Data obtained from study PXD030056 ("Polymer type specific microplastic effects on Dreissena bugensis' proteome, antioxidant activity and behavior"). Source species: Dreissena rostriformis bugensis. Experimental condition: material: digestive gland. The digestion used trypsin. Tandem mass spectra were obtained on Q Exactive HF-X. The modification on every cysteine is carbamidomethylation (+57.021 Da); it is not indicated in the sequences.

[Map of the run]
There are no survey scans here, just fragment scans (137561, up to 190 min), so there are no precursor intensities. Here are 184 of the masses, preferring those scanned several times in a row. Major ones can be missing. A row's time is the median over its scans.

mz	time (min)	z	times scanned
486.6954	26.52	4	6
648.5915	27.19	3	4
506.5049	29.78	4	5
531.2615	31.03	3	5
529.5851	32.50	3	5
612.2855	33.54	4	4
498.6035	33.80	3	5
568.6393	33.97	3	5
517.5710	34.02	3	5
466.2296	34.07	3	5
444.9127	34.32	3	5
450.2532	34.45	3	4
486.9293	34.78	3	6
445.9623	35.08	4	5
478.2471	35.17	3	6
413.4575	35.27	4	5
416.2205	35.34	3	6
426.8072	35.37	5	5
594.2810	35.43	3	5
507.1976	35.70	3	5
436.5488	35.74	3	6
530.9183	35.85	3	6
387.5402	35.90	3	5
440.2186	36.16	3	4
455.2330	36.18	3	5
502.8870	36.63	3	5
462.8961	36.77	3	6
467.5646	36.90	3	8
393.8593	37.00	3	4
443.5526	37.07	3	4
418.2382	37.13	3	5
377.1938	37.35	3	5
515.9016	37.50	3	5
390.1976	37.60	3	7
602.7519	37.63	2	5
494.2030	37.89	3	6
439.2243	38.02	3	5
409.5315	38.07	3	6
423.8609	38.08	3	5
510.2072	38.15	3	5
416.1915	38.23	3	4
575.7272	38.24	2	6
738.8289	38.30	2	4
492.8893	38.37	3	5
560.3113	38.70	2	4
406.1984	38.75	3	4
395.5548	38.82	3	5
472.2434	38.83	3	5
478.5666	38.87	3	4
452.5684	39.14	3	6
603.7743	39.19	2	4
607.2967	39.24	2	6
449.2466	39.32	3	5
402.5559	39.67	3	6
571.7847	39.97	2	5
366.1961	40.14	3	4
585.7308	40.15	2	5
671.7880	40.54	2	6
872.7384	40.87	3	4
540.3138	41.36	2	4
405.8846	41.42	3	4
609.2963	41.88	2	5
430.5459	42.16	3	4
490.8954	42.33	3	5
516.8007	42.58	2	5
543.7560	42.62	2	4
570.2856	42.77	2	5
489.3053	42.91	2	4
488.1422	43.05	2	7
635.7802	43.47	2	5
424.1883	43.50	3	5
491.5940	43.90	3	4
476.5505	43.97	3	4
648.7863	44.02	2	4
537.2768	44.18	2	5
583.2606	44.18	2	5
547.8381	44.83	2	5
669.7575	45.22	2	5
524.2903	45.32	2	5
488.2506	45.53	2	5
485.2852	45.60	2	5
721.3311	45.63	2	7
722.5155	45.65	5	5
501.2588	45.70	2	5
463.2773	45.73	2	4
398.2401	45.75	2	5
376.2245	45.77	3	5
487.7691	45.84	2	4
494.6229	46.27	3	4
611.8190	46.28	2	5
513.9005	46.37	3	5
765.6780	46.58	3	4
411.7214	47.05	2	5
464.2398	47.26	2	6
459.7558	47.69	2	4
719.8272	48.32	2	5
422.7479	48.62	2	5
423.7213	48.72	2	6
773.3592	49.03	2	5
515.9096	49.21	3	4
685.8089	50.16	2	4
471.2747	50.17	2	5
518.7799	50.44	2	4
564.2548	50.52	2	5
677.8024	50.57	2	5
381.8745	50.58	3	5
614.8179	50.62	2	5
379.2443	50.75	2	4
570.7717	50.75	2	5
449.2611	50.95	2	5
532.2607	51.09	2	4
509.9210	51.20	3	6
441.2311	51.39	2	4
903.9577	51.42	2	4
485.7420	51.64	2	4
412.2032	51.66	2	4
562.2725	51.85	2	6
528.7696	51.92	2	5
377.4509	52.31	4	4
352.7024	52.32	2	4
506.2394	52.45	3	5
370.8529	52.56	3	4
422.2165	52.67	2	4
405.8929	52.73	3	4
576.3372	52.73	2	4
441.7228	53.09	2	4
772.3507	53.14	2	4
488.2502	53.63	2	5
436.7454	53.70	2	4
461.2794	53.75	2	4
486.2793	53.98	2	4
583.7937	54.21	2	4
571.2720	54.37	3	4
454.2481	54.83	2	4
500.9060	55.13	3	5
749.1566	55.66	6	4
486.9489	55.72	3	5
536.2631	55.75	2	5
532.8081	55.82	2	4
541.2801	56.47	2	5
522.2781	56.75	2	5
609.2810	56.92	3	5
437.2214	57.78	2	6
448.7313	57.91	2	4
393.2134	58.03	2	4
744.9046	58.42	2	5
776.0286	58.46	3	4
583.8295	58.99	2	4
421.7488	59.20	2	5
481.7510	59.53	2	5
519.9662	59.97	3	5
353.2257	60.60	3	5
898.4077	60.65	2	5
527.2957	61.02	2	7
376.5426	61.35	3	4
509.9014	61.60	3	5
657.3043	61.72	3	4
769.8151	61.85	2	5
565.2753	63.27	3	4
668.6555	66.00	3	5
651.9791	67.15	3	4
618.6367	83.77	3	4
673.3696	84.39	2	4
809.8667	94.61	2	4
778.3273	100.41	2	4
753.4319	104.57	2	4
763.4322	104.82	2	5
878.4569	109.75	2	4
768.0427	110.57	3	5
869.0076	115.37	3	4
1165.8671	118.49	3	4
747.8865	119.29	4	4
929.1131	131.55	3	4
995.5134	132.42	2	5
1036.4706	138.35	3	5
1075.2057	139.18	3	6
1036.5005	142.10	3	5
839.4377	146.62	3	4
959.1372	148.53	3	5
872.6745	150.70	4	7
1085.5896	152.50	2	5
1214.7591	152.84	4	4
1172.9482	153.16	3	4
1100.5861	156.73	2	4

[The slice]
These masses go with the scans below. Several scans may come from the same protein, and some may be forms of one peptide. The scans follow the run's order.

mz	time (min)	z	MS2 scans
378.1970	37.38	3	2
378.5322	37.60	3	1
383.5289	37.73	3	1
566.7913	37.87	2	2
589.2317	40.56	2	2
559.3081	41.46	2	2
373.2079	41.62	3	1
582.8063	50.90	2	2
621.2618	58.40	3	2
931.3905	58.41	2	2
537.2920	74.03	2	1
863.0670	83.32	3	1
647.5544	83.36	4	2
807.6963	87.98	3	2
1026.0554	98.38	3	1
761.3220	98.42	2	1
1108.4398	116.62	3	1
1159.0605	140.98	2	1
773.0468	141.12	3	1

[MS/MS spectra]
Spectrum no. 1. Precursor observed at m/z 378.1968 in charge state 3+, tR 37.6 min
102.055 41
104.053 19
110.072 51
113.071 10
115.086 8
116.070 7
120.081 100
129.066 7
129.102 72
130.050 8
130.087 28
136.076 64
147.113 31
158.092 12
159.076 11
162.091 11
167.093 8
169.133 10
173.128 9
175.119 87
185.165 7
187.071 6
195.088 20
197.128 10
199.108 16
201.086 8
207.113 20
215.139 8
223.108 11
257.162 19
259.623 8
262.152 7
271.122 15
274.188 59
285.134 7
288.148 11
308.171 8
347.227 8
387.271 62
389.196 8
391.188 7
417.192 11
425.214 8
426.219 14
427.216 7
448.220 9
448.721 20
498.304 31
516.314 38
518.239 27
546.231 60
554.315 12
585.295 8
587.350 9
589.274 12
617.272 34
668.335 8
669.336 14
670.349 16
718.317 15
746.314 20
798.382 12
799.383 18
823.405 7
Candidates:
1. MREEAELVR (0.99)
Protein: Glucosidase 2 subunit beta (DPMN_056755, A0A9D4CV50, Dreissena polymorpha)
Explained peaks:
  102.055 imm E
  104.053 imm M
  158.092 y1-NH3+
  175.119 y1+
  257.162 y2-NH3+
  271.122 b2-NH3+
  274.188 y2+
  288.148 b2+
  387.271 y3+
  389.196 a3+
  417.192 b3+
  498.304 y4-H2O+
  516.314 y4+
  518.239 a4+
  546.231 b4+
  587.350 y5+
  589.274 a5+
  617.272 b5+
  718.317 a6+
  746.314 b6+

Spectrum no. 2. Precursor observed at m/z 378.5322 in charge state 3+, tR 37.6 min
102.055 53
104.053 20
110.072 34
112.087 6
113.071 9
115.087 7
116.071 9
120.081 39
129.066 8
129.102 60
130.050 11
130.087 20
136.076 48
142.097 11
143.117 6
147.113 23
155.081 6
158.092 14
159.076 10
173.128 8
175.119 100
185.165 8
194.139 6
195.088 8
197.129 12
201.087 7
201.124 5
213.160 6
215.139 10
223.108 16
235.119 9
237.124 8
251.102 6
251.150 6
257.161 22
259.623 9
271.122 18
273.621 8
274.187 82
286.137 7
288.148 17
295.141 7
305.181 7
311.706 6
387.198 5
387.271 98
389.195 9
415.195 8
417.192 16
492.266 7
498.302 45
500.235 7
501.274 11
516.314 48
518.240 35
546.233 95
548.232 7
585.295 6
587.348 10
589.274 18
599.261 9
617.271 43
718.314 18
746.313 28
Candidates:
1. MREEAELVR isolated at M+1 (0.99)
Protein: Glucosidase 2 subunit beta (DPMN_056755, A0A9D4CV50, Dreissena polymorpha)
Explained peaks:
  102.055 imm E
  104.053 imm M
  112.087 imm R-NH3
  158.092 y1-NH3+
  175.119 y1+
  185.165 int LV-CO
  194.139 y3++
  201.087 int EA
  213.160 int LV
  257.161 y2-NH3+
  271.122 b2-NH3+
  273.621 b4++
  274.187 y2+
  288.148 b2+
  387.271 y3+
  389.195 a3+
  415.195 int REE
  417.192 b3+
  492.266 y8-H2O++
  498.302 y4-H2O+
  501.274 y8++
  516.314 y4+
  518.240 a4+
  546.233 b4+
  587.348 y5+
  589.274 a5+
  599.261 b5-H2O+
  617.271 b5+
  718.314 a6+
  746.313 b6+

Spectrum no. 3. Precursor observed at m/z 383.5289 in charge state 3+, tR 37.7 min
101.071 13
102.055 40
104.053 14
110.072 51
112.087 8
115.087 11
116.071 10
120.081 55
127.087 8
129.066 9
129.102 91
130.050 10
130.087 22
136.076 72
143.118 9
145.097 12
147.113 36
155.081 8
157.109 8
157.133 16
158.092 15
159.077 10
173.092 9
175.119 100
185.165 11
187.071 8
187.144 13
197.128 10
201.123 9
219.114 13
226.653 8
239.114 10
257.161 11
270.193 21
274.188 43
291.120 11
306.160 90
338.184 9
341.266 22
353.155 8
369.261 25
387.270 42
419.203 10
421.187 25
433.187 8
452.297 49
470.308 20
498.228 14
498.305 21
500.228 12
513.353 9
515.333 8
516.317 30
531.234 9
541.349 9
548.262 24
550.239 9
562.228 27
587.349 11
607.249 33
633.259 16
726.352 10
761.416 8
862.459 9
Against scan 1, the neutral mass is about 16.00 Da heavier. Recurring here: scan 1's y1+, y2+, y3+, y4+ and y5+. Shifted by that mass: that scan's b3+ to 433.187, b4+ to 562.228, b5+ to 633.259.
Candidates:
1. M(ox)REEAELVR (0.99)
Protein: Glucosidase 2 subunit beta (DPMN_056755, A0A9D4CV50, Dreissena polymorpha)
Explained peaks:
  102.055 imm E
  104.053 imm M
  112.087 imm R-NH3
  157.109 y1-H2O+
  158.092 y1-NH3+
  175.119 y1+
  257.161 y2-NH3+
  274.188 y2+
  369.261 y3-H2O+
  387.270 y3+
  433.187 b3+
  498.228 b4-CH4SO+
  498.305 y4-H2O+
  516.317 y4+
  562.228 b4+
  587.349 y5+
  633.259 b5+

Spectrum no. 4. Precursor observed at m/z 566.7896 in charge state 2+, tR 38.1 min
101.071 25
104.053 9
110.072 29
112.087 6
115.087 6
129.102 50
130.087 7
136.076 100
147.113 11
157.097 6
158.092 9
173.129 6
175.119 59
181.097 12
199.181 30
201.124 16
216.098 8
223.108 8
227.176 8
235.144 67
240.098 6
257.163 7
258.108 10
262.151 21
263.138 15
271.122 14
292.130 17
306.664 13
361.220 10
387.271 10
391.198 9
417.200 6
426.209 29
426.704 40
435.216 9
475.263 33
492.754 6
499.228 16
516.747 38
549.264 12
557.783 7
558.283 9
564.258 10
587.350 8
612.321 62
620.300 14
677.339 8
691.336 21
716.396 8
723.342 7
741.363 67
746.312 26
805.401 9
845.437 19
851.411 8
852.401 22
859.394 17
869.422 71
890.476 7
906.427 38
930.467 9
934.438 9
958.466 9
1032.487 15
The same neutral mass as scan 1, in a different charge state. Recurring here: that scan's b6+, y1+, y3+ and y5+.
Candidates:
1. MREEAELVR (0.99)
Protein: Glucosidase 2 subunit beta (DPMN_056755, A0A9D4CV50, Dreissena polymorpha)
Explained peaks:
  104.053 imm M
  112.087 imm R-NH3
  158.092 y1-NH3+
  175.119 y1+
  257.163 y2-NH3+
  271.122 b2-NH3+
  387.271 y3+
  492.754 y8-NH3++
  557.783 prec-H2O++
  558.283 prec-NH3++
  587.350 y5+
  716.396 y6+
  746.312 b6+
  845.437 y7+
  859.394 b7+
  930.467 a8+
  958.466 b8+

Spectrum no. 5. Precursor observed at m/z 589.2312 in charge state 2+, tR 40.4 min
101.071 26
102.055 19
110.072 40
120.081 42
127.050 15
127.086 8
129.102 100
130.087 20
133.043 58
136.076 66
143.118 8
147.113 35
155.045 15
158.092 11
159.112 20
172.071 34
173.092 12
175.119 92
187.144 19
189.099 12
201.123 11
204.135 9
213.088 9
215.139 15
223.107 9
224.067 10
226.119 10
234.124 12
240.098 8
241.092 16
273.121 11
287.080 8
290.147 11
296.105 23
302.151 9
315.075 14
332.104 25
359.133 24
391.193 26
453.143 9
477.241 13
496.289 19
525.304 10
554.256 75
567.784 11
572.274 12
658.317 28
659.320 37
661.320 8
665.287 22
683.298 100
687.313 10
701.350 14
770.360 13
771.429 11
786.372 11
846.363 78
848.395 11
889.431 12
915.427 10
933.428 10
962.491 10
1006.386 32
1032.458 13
Candidates:
1. GNCYEYTDR (0.99)
Protein: Glucosidase 2 subunit beta (DPMN_056755, A0A9D4CV50, Dreissena polymorpha)
Explained peaks:
  102.055 imm E
  133.043 imm C(cam)
  136.076 imm Y
  155.045 b2-NH3+
  158.092 y1-NH3+
  172.071 b2+
  175.119 y1+
  273.121 y2-NH3+
  290.147 y2+
  315.075 b3-NH3+
  332.104 b3+
  391.193 y3+
  453.143 int CYE
  554.256 y4+
  665.287 y5-H2O+
  683.298 y5+
  846.363 y6+
  1006.386 y7+

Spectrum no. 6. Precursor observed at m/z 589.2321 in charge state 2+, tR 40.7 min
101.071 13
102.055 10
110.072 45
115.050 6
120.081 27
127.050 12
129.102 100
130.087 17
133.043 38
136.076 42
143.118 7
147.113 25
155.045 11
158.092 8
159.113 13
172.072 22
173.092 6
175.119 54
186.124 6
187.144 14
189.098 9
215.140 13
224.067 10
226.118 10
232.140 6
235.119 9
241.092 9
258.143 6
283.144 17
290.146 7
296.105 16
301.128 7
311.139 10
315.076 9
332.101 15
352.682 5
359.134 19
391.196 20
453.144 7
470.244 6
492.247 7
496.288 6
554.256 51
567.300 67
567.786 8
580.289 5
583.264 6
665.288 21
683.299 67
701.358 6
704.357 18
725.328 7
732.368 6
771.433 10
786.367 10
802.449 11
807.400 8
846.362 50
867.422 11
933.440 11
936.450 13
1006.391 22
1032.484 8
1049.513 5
The same precursor as scan 5 and at about the same time. Shared peaks include that scan's b3+, y1+, y2+, y3+, y4+, y5+, y6+ and y7+.
Candidates:
1. GNCYEYTDR (0.99)
Protein: Glucosidase 2 subunit beta (DPMN_056755, A0A9D4CV50, Dreissena polymorpha)
Explained peaks:
  102.055 imm E
  133.043 imm C(cam)
  136.076 imm Y
  155.045 b2-NH3+
  158.092 y1-NH3+
  172.072 b2+
  175.119 y1+
  290.146 y2+
  315.076 b3-NH3+
  332.101 b3+
  391.196 y3+
  453.144 int CYE
  554.256 y4+
  665.288 y5-H2O+
  683.299 y5+
  846.362 y6+
  1006.391 y7+

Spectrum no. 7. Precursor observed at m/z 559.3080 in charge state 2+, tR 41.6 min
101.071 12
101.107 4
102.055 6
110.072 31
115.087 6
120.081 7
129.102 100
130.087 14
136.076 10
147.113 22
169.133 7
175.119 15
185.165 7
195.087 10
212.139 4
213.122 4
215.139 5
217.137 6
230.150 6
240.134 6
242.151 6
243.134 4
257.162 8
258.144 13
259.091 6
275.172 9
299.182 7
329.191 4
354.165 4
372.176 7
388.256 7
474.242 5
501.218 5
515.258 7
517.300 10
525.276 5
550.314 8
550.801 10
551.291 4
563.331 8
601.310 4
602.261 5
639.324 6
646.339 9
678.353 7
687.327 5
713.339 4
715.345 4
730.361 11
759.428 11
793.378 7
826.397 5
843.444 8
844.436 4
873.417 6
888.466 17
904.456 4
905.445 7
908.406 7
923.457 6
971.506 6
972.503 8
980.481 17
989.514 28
Candidates:
1. KTELEELQK (0.99)
Protein: Glucosidase 2 subunit beta (DPMN_056755, A0A9D4CV50, Dreissena polymorpha)
Explained peaks:
  101.071 imm Q
  101.107 a1+
  102.055 imm E
  129.102 y1-H2O+
  130.087 y1-NH3+
  147.113 y1+
  212.139 b2-H2O+
  213.122 b2-NH3+
  230.150 b2+
  257.162 y2-H2O+
  258.144 y2-NH3+
  275.172 y2+
  354.165 int ELE-H2O
  372.176 int ELE
  388.256 y3+
  501.218 int ELEE
  517.300 y4+
  550.801 prec-NH3++
  601.310 b5+
  646.339 y5+
  713.339 b6-NH3+
  730.361 b6+
  759.428 y6+
  843.444 b7+
  888.466 y7+
  971.506 b8+
  972.503 b8+ 13C
  989.514 y8+

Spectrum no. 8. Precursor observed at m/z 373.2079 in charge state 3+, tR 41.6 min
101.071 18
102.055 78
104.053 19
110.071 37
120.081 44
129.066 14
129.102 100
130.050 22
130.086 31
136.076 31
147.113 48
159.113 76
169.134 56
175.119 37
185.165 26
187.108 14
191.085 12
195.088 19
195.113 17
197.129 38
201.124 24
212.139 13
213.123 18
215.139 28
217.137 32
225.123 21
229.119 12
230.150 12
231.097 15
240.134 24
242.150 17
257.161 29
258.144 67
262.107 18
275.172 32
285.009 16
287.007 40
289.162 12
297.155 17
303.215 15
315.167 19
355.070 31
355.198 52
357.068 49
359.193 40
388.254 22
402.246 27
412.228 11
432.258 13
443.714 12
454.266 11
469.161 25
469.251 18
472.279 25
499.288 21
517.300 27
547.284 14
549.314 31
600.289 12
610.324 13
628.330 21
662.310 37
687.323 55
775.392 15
Same neutral mass as scan 7, in a different charge state and at about the same time. Recurring here: scan 7's b2+, y1+, y2+, y3+ and y4+.
Candidates:
1. KTELEELQK (0.99)
Protein: Glucosidase 2 subunit beta (DPMN_056755, A0A9D4CV50, Dreissena polymorpha)
Explained peaks:
  101.071 imm Q
  102.055 imm E
  129.102 y1-H2O+
  130.086 y1-NH3+
  147.113 y1+
  212.139 b2-H2O+
  213.123 b2-NH3+
  230.150 b2+
  257.161 y2-H2O+
  258.144 y2-NH3+
  275.172 y2+
  359.193 b3+
  388.254 y3+
  454.266 b4-H2O+
  472.279 b4+
  499.288 y4-H2O+
  517.300 y4+
  628.330 y5-H2O+

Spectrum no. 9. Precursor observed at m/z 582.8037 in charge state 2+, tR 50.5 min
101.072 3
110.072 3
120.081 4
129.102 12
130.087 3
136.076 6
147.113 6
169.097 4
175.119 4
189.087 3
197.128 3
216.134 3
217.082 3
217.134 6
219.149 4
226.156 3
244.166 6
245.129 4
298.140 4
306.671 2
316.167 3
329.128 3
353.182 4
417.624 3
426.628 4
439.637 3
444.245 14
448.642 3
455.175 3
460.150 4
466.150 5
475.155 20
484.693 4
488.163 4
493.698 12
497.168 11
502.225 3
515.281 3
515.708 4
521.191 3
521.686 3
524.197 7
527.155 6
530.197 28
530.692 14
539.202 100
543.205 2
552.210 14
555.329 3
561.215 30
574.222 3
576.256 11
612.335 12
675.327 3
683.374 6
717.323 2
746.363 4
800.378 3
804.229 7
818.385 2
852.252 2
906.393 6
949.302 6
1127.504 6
Candidates:
1. (pyro)-QLQEQGHTLK (0.90)
Protein: Glucosidase 2 subunit beta (DPMN_056755, A0A9D4CV50, Dreissena polymorpha)
Explained peaks:
  101.072 imm Q
  110.072 imm H
  129.102 y1-H2O+
  130.087 y1-NH3+
  147.113 y1+
  197.128 a2+
  353.182 b3+
  555.329 y5+
  683.374 y6+

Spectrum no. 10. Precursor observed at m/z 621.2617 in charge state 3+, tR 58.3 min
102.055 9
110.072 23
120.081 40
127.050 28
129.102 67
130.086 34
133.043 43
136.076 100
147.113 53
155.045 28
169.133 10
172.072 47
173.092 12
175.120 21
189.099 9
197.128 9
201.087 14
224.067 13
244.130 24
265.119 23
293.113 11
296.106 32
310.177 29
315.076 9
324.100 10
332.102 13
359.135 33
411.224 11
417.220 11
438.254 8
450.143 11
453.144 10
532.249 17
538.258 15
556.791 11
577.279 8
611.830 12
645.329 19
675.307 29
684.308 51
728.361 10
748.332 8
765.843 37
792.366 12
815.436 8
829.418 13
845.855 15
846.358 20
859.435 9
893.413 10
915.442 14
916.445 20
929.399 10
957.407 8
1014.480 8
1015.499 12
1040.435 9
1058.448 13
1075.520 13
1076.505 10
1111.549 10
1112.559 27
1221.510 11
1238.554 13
Against scan 6, this peptide measures about 684.31 Da heavier. The peaks in common include that scan's b2+ and b3+. Shifted by that mass: that scan's y1+ to 859.435 (y6+ here), y4+ to 1238.554 (y9+ here).
Candidates:
1. GNCYEYTDREYTYK (0.99)
Protein: Glucosidase 2 subunit beta (DPMN_056755, A0A9D4CV50, Dreissena polymorpha)
Explained peaks:
  102.055 imm E
  129.102 y1-H2O+
  130.086 y1-NH3+
  133.043 imm C(cam)
  136.076 imm Y
  147.113 y1+
  155.045 b2-NH3+
  172.072 b2+
  310.177 y2+
  315.076 b3-NH3+
  332.102 b3+
  411.224 y3+
  453.144 int CYE
  538.258 y8++
  675.307 y10-H2O++
  684.308 y10++
  765.843 y11++
  845.855 y12++
  846.358 y12++ 13C
  859.435 y6+
  1238.554 y9+

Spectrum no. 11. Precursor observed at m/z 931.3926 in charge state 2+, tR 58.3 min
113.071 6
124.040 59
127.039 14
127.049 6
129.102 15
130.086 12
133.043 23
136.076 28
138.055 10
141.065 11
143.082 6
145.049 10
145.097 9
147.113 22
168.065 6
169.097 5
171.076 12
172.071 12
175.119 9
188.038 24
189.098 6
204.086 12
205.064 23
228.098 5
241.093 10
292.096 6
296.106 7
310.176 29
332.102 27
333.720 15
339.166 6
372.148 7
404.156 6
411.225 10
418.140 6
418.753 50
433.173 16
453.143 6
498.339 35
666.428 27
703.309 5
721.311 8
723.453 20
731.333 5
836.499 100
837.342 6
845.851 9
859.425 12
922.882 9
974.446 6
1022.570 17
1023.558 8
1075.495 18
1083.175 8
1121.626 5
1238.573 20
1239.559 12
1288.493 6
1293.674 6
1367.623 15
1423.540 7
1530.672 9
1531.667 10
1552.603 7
Same neutral mass as scan 10, at another charge and at about the same time. Shared peaks include that scan's b2+, b3+, y1+, y2+, y3+, y6+, y9+ and y12++.
Candidates:
1. GNCYEYTDREYTYK (0.99)
Protein: Glucosidase 2 subunit beta (DPMN_056755, A0A9D4CV50, Dreissena polymorpha)
Explained peaks:
  129.102 y1-H2O+
  130.086 y1-NH3+
  133.043 imm C(cam)
  136.076 imm Y
  147.113 y1+
  172.071 b2+
  310.176 y2+
  332.102 b3+
  411.225 y3+
  453.143 int CYE
  837.342 y12-NH3++
  845.851 y12++
  859.425 y6+
  922.882 prec-NH3++
  974.446 y7+
  1075.495 y8+
  1238.573 y9+
  1288.493 b10+
  1367.623 y10+
  1530.672 y11+
  1531.667 y11+ 13C
  1552.603 b12+

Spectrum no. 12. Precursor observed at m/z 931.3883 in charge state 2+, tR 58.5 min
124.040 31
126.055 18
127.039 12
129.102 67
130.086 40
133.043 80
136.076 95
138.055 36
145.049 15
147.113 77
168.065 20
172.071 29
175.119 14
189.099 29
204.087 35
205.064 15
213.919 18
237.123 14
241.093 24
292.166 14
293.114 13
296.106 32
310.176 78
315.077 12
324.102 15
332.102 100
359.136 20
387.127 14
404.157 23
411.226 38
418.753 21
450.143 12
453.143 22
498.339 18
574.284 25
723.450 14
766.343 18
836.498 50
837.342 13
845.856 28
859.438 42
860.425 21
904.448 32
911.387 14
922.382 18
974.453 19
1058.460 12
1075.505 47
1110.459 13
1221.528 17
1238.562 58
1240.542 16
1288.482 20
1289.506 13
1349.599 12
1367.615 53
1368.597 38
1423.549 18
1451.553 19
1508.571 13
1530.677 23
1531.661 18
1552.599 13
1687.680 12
The same neutral mass as scan 10, in a different charge state and at about the same time. Recurring here: scan 10's b2+, b3+, y1+, y2+, y3+, y6+, y9+ and y12++.
Candidates:
1. GNCYEYTDREYTYK (0.99)
Protein: Glucosidase 2 subunit beta (DPMN_056755, A0A9D4CV50, Dreissena polymorpha)
Explained peaks:
  129.102 y1-H2O+
  130.086 y1-NH3+
  133.043 imm C(cam)
  136.076 imm Y
  147.113 y1+
  172.071 b2+
  292.166 y2-H2O+
  293.114 int YE
  296.106 int CY-CO
  310.176 y2+
  315.077 b3-NH3+
  324.102 int CY
  332.102 b3+
  411.226 y3+
  453.143 int CYE
  574.284 y4+
  837.342 y12-NH3++
  845.856 y12++
  859.438 y6+
  922.382 prec-H2O++
  974.453 y7+
  1075.505 y8+
  1238.562 y9+
  1288.482 b10+
  1349.599 y10-H2O+
  1367.615 y10+
  1423.549 a11+
  1451.553 b11+
  1530.677 y11+
  1552.599 b12+

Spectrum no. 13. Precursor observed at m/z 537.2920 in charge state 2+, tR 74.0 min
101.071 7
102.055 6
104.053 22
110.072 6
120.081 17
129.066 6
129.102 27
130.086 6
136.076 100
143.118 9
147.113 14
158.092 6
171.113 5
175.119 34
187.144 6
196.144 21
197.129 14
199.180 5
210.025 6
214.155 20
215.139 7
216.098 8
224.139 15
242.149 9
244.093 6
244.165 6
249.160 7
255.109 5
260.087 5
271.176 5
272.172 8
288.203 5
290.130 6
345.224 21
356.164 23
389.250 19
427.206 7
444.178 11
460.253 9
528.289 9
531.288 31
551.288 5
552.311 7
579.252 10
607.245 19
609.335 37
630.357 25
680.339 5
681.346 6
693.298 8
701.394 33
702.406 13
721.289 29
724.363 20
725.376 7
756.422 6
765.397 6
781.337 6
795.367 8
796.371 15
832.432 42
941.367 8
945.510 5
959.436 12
Candidates:
1. QLMAVADVAR (0.99)
Protein: Glucosidase 2 subunit beta (DPMN_056755, A0A9D4CV50, Dreissena polymorpha)
Explained peaks:
  101.071 a1+
  104.053 imm M
  158.092 y1-NH3+
  175.119 y1+
  214.155 a2+
  224.139 b2-H2O+
  242.149 b2+
  345.224 y3+
  356.164 b3-NH3+
  460.253 y4+
  528.289 prec-H2O++
  531.288 y5+
  630.357 y6+
  701.394 y7+
  832.432 y8+
  945.510 y9+
Probably co-isolated: DRDGYNYDGYTLR/3 at m/z 536.57, with y2+ 288.203, y3+ 389.250, y4+ 552.311, b5+ 607.245, y5+ 609.335, b6+ 721.289, y6+ 724.363

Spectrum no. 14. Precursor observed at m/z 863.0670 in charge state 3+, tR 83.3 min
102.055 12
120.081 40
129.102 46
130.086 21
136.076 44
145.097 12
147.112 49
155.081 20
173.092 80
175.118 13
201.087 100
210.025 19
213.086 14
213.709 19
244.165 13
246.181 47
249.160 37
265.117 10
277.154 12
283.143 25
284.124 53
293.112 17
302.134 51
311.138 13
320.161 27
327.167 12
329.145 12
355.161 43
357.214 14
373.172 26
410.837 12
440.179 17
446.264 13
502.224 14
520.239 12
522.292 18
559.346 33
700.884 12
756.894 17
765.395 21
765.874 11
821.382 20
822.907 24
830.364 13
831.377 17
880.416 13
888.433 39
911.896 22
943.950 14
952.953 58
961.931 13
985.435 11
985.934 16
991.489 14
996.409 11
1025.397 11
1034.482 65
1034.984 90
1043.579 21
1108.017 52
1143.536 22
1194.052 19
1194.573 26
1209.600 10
Candidates:
1. AETAFYEMDENKDNRVDLAEVK (0.99)
Protein: Glucosidase 2 subunit beta (DPMN_056755, A0A9D4CV50, Dreissena polymorpha)
Explained peaks:
  102.055 imm E
  120.081 imm F
  129.102 y1-H2O+
  130.086 y1-NH3+
  136.076 imm Y
  147.112 y1+
  173.092 a2+
  201.087 b2+
  246.181 y2+
  265.117 int YE-CO
  283.143 int FY-CO
  284.124 b3-H2O+
  293.112 int YE
  302.134 b3+
  311.138 int FY
  320.161 int TAF
  355.161 b4-H2O+
  357.214 y3-H2O+
  373.172 b4+
  440.179 int FYE
  446.264 y4+
  502.224 b5-H2O+
  520.239 b5+
  522.292 y9++
  559.346 y5+
  700.884 y12++
  756.894 y13-NH3++
  765.395 y13++
  822.907 y14++
  888.433 y15++
  943.950 y16-H2O++
  952.953 y16++
  1034.482 y17++
  1034.984 y17++ 13C
  1043.579 y9+
  1108.017 y18++
  1143.536 y19++
  1194.052 y20++

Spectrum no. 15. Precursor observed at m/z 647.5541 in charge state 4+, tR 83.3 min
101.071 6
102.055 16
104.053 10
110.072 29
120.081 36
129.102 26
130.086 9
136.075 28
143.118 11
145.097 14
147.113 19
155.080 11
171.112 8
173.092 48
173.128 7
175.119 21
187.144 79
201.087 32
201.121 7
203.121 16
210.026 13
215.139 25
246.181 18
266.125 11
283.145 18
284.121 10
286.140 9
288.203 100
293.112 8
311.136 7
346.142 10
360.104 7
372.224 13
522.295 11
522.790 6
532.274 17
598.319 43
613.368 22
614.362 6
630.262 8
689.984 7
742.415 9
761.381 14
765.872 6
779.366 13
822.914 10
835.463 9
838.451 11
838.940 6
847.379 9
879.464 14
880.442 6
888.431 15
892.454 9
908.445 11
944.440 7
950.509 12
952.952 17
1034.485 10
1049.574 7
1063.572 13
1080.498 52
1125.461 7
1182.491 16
Same neutral mass as scan 14, at another charge and at about the same time. Recurring here: scan 14's b2+, y1+, y2+, y9++, y14++, y15++, y16++ and y17++.
Candidates:
1. AETAFYEMDENKDNRVDLAEVK (0.90)
Protein: Glucosidase 2 subunit beta (DPMN_056755, A0A9D4CV50, Dreissena polymorpha)
Explained peaks:
  102.055 imm E
  104.053 imm M
  120.081 imm F
  129.102 y1-H2O+
  130.086 y1-NH3+
  136.075 imm Y
  147.113 y1+
  173.092 a2+
  201.087 b2+
  246.181 y2+
  284.121 b3-H2O+
  522.295 y9++
  822.914 y14++
  888.431 y15++
  944.440 y16-NH3++
  952.952 y16++
  1034.485 y17++

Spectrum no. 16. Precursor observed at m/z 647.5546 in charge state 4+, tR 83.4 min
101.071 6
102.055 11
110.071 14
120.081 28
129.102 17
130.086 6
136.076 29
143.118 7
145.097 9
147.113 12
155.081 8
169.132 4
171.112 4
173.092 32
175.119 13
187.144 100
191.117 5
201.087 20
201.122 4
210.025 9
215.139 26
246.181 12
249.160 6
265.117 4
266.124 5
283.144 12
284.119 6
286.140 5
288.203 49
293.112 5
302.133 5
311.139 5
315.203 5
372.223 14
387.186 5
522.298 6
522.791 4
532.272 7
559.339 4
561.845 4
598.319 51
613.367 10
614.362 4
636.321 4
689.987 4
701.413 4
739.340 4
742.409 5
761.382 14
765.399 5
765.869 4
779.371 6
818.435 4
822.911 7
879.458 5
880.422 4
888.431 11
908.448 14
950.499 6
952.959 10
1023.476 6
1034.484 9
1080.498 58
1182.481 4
The same precursor as scan 15 and at about the same time. Recurring here: that scan's b2+, y1+, y2+, y9++, y14++, y15++, y16++ and y17++.
Candidates:
1. AETAFYEMDENKDNRVDLAEVK (0.99)
Protein: Glucosidase 2 subunit beta (DPMN_056755, A0A9D4CV50, Dreissena polymorpha)
Explained peaks:
  102.055 imm E
  120.081 imm F
  129.102 y1-H2O+
  130.086 y1-NH3+
  136.076 imm Y
  147.113 y1+
  173.092 a2+
  201.087 b2+
  246.181 y2+
  302.133 b3+
  522.298 y9++
  559.339 y5+
  689.987 y17+++
  765.399 y13++
  822.911 y14++
  888.431 y15++
  952.959 y16++
  1034.484 y17++

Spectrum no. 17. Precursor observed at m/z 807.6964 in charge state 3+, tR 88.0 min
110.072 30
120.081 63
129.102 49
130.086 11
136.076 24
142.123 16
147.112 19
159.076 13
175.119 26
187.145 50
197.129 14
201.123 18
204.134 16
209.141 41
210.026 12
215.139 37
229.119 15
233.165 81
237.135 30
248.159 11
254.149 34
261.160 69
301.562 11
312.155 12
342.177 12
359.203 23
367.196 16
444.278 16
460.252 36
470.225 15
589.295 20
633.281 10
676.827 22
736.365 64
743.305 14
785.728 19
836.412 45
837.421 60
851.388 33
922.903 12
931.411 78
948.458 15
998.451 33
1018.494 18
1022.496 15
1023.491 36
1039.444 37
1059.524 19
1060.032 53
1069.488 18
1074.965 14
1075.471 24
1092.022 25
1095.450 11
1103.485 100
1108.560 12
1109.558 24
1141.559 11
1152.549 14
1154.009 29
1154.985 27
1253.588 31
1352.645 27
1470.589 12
Candidates:
1. LTGASEPSRCEYAFDFETPSR isolated at M+1 (0.99)
Protein: Glucosidase 2 subunit beta (DPMN_056755, A0A9D4CV50, Dreissena polymorpha)
Explained peaks:
  120.081 imm F
  136.076 imm Y
  159.076 int TG
  175.119 y1+
  187.145 a2+
  197.129 b2-H2O+
  215.139 b2+
  254.149 b3-H2O+
  342.177 y3-NH3+
  359.203 y3+
  460.252 y4+
  589.295 y5+
  736.365 y6+
  851.388 y7+
  922.903 y15-NH3++
  931.411 y15++
  998.451 y8+
  1039.444 y17++
  1069.488 y9+
  1074.965 y18++
  1075.471 y18++ 13C
  1103.485 y19++
  1154.009 y20++

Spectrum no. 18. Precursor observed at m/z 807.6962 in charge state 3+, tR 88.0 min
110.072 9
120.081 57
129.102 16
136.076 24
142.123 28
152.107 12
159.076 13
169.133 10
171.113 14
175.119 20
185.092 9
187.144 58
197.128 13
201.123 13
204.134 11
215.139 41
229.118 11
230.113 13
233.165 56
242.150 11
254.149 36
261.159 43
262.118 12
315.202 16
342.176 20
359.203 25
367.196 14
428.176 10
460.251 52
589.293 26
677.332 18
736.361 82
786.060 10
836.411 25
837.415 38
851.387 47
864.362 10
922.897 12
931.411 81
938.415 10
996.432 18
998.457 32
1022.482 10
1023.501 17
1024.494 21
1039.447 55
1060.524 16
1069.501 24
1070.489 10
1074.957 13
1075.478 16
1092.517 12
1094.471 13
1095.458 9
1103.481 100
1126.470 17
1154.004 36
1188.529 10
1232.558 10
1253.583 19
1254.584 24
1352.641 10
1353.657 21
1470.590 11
Candidates:
1. LTGASEPSRCEYAFDFETPSR isolated at M+1 (0.99)
Protein: Glucosidase 2 subunit beta (DPMN_056755, A0A9D4CV50, Dreissena polymorpha)
Explained peaks:
  120.081 imm F
  136.076 imm Y
  159.076 int TG
  175.119 y1+
  185.092 int PS
  187.144 a2+
  197.128 b2-H2O+
  215.139 b2+
  230.113 int TGA
  254.149 b3-H2O+
  342.176 y3-NH3+
  359.203 y3+
  460.251 y4+
  589.293 y5+
  736.361 y6+
  851.387 y7+
  922.897 y15-NH3++
  931.411 y15++
  998.457 y8+
  1039.447 y17++
  1069.501 y9+
  1094.471 y19-H2O++
  1103.481 y19++
  1154.004 y20++
  1188.529 b11+
  1232.558 y10+

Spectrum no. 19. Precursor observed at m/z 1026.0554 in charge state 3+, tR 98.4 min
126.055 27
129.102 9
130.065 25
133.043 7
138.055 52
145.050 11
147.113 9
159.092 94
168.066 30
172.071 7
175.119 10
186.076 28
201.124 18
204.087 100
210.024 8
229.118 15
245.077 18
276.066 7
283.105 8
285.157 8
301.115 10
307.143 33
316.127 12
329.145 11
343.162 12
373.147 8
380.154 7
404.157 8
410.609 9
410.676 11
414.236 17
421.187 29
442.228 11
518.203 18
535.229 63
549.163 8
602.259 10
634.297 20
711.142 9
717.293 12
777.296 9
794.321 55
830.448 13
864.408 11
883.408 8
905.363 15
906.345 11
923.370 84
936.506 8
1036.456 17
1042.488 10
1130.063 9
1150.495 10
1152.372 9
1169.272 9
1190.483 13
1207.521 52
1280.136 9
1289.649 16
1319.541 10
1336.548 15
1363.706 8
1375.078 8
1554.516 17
Candidates:
1. VGDGICDCCDGTDEWEGNIECVNNCK (0.99)
Protein: Glucosidase 2 subunit beta (DPMN_056755, A0A9D4CV50, Dreissena polymorpha)
Explained peaks:
  129.102 a2+
  133.043 imm C(cam)
  147.113 y1+
  159.092 imm W
  172.071 int GN
  245.077 int DE
  276.066 int CD
  283.105 int EGN-H2O
  285.157 int GNI
  301.115 int EGN
  307.143 y2+
  316.127 int EW
  329.145 b4+
  343.162 int GDGI
  373.147 int WEG
  404.157 y3-NH3+
  414.236 a5+
  421.187 y3+
  442.228 b5+
  518.203 y4-NH3+
  535.229 y4+
  602.259 b6+
  634.297 y5+
  717.293 b7+
  777.296 y6-NH3+
  794.321 y6+
  905.363 y7-H2O+
  906.345 y7-NH3+
  923.370 y7+
  1036.456 y8+
  1150.495 y9+
  1152.372 b10+
  1190.483 y10-NH3+
  1207.521 y10+
  1319.541 y11-NH3+
  1336.548 y11+
  1554.516 b14+

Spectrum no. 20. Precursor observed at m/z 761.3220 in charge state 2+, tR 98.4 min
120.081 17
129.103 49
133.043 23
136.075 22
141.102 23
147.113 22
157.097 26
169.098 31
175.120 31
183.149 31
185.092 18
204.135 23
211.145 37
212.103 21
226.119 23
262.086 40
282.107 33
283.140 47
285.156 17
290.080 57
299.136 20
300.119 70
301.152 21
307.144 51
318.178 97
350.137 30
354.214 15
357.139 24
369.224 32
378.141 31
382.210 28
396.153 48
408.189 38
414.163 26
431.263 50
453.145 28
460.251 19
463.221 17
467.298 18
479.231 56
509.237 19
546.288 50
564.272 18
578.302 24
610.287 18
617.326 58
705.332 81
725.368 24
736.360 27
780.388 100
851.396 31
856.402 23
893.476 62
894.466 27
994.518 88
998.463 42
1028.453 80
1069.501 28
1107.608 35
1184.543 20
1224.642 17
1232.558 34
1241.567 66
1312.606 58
Candidates:
1. CEYAFDFETPSR (0.99)
Protein: Glucosidase 2 subunit beta (DPMN_056755, A0A9D4CV50, Dreissena polymorpha)
Explained peaks:
  120.081 imm F
  133.043 a1+
  136.075 imm Y
  175.120 y1+
  262.086 a2+
  290.080 b2+
  453.145 b3+
  460.251 y4+
  736.360 y6+
  851.396 y7+
  998.463 y8+
  1069.501 y9+
  1232.558 y10+
Probably co-isolated: LPAGGVGDMFVATCK/2 at m/z 761.88, with y1+ 147.113, b2+ 211.145, y2+ 307.144, y3+ 408.189, y4+ 479.231, y5+ 578.302, y6+ 725.368, y7+ 856.402, y9+ 1028.453, y11+ 1184.543, y12+ 1241.567, y13+ 1312.606

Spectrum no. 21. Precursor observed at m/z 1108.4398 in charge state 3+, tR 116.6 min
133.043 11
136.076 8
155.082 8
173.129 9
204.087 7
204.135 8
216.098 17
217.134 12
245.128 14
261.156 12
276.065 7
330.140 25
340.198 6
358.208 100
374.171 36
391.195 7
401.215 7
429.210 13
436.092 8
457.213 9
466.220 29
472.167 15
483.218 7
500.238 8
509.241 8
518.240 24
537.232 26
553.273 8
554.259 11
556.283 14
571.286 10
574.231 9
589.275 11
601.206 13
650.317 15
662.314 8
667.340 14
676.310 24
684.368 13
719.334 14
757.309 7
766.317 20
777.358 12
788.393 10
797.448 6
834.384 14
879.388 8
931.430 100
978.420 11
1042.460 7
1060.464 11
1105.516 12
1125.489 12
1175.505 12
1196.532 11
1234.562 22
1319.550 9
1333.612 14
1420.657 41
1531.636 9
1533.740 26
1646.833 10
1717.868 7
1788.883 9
Candidates:
1. SLPFEYINDDYCDCPDGSDEPGTSACPGGK (0.90)
Protein: Glucosidase 2 subunit beta (DPMN_056755, A0A9D4CV50, Dreissena polymorpha)
Explained peaks:
  133.043 imm C(cam)
  136.076 imm Y
  155.082 int PG
  173.129 a2+
  204.135 y2+
  217.134 int PF-CO
  245.128 int PF
  261.156 y3+
  276.065 int CD
  330.140 y7-NH3++
  340.198 y4-H2O+
  358.208 y4+
  374.171 int PFE
  457.213 y10-H2O++
  466.220 y10++
  472.167 int PDGSD
  518.240 y5+
  537.232 int PFEY
  556.283 b5-H2O+
  574.231 int PGTSAC
  589.275 y6+
  650.317 int PFEYI
  676.310 y7+
  719.334 b6-H2O+
  757.309 y16-H2O++
  766.317 y16++
  777.358 y8+
  834.384 y9+
  931.430 y10+
  1042.460 y11-H2O+
  1060.464 y11+
  1175.505 y12+
  1319.550 y14+
  1531.636 y16+
Probably co-isolated: TNNVAALLSVETTDEHDFIK/2 at m/z 1109.05, with b2+ 216.098, b4+ 429.210, b6+ 571.286, b7+ 684.368, y6+ 788.393, b8+ 797.448, y9+ 1105.516, y10+ 1234.562, y12+ 1420.657, y13+ 1533.740, y14+ 1646.833, y15+ 1717.868

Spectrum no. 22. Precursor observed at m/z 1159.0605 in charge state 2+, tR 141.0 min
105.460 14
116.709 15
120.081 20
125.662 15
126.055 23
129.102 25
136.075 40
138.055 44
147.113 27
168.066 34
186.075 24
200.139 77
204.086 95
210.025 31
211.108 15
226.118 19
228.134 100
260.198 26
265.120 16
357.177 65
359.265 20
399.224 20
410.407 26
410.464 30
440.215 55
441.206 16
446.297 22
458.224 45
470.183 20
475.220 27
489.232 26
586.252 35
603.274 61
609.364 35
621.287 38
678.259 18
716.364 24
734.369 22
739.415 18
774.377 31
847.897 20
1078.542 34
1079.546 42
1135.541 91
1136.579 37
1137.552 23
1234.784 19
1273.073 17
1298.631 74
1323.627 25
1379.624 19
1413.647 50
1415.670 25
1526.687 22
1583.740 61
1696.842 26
Candidates:
1. NLETYLGIDYGP(ox)NEEFSVLK (0.30)
Protein: Glucosidase 2 subunit beta (DPMN_056755, A0A9D4CV50, Dreissena polymorpha), if the peptide is right
Explained peaks:
  120.081 imm F
  129.102 y1-H2O+
  136.075 imm Y
  147.113 y1+
  200.139 a2+
  211.108 b2-NH3+
  228.134 b2+
  260.198 y2+
  265.120 int TY
  357.177 b3+
  359.265 y3+
  399.224 int LGID
  440.215 b4-H2O+
  446.297 y4+
  458.224 b4+
  603.274 b5-H2O+
  621.287 b5+
  716.364 b6-H2O+
  734.369 b6+
  1078.542 y9+
  1079.546 y9+ 13C
  1298.631 y11+
  1413.647 y12+
  1696.842 y15+

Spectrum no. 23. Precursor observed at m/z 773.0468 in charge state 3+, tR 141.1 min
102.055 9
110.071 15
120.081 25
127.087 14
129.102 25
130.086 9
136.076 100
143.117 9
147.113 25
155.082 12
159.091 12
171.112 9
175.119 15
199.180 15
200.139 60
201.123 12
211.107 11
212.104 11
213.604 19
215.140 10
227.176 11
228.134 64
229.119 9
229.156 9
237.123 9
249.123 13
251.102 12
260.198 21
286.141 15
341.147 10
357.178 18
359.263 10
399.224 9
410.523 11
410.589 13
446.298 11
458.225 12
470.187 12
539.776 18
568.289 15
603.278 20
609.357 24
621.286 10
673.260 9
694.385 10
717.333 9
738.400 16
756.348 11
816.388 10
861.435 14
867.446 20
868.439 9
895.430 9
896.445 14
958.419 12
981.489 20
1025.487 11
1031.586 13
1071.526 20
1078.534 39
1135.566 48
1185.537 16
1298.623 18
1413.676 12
Candidates: unknown

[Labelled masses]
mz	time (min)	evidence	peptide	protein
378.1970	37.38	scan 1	MREEAELVR	Glucosidase 2 subunit beta (A0A9D4CV50)
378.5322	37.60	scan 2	MREEAELVR isolated at M+1	Glucosidase 2 subunit beta (A0A9D4CV50)
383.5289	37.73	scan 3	M(ox)REEAELVR	Glucosidase 2 subunit beta (A0A9D4CV50)
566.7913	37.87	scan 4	MREEAELVR	Glucosidase 2 subunit beta (A0A9D4CV50)
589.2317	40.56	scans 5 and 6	GNCYEYTDR	Glucosidase 2 subunit beta (A0A9D4CV50)
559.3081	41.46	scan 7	KTELEELQK	Glucosidase 2 subunit beta (A0A9D4CV50)
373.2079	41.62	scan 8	KTELEELQK	Glucosidase 2 subunit beta (A0A9D4CV50)
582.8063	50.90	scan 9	(pyro)-QLQEQGHTLK	Glucosidase 2 subunit beta (A0A9D4CV50)
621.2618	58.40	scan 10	GNCYEYTDREYTYK	Glucosidase 2 subunit beta (A0A9D4CV50)
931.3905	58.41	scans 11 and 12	GNCYEYTDREYTYK	Glucosidase 2 subunit beta (A0A9D4CV50)
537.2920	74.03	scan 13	QLMAVADVAR	Glucosidase 2 subunit beta (A0A9D4CV50)
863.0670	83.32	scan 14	AETAFYEMDENKDNRVDLAEVK	Glucosidase 2 subunit beta (A0A9D4CV50)
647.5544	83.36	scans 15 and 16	AETAFYEMDENKDNRVDLAEVK	Glucosidase 2 subunit beta (A0A9D4CV50)
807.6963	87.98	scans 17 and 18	LTGASEPSRCEYAFDFETPSR isolated at M+1	Glucosidase 2 subunit beta (A0A9D4CV50)
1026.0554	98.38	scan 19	VGDGICDCCDGTDEWEGNIECVNNCK	Glucosidase 2 subunit beta (A0A9D4CV50)
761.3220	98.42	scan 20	CEYAFDFETPSR	Glucosidase 2 subunit beta (A0A9D4CV50)
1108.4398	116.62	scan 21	SLPFEYINDDYCDCPDGSDEPGTSACPGGK	Glucosidase 2 subunit beta (A0A9D4CV50)
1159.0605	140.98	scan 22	NLETYLGIDYGP(ox)NEEFSVLK (only a guess)	Glucosidase 2 subunit beta (A0A9D4CV50), if the peptide is right
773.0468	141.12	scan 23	unassigned	-

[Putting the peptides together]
- Scans 1, 2, 3, 4, 5, 6, 7, 8, 9, 10, 11, 12, 13, 14, 15, 16, 17, 18, 19, 20 and 21: 11 peptides of Glucosidase 2 subunit beta (DPMN_056755, A0A9D4CV50, Dreissena polymorpha). These scans cover residues 18-47, 65-90, 96-114, 129-137, 187-208, 331-340, 379-392 and 457-477 of its 491 residues. Scan 22 may belong here too.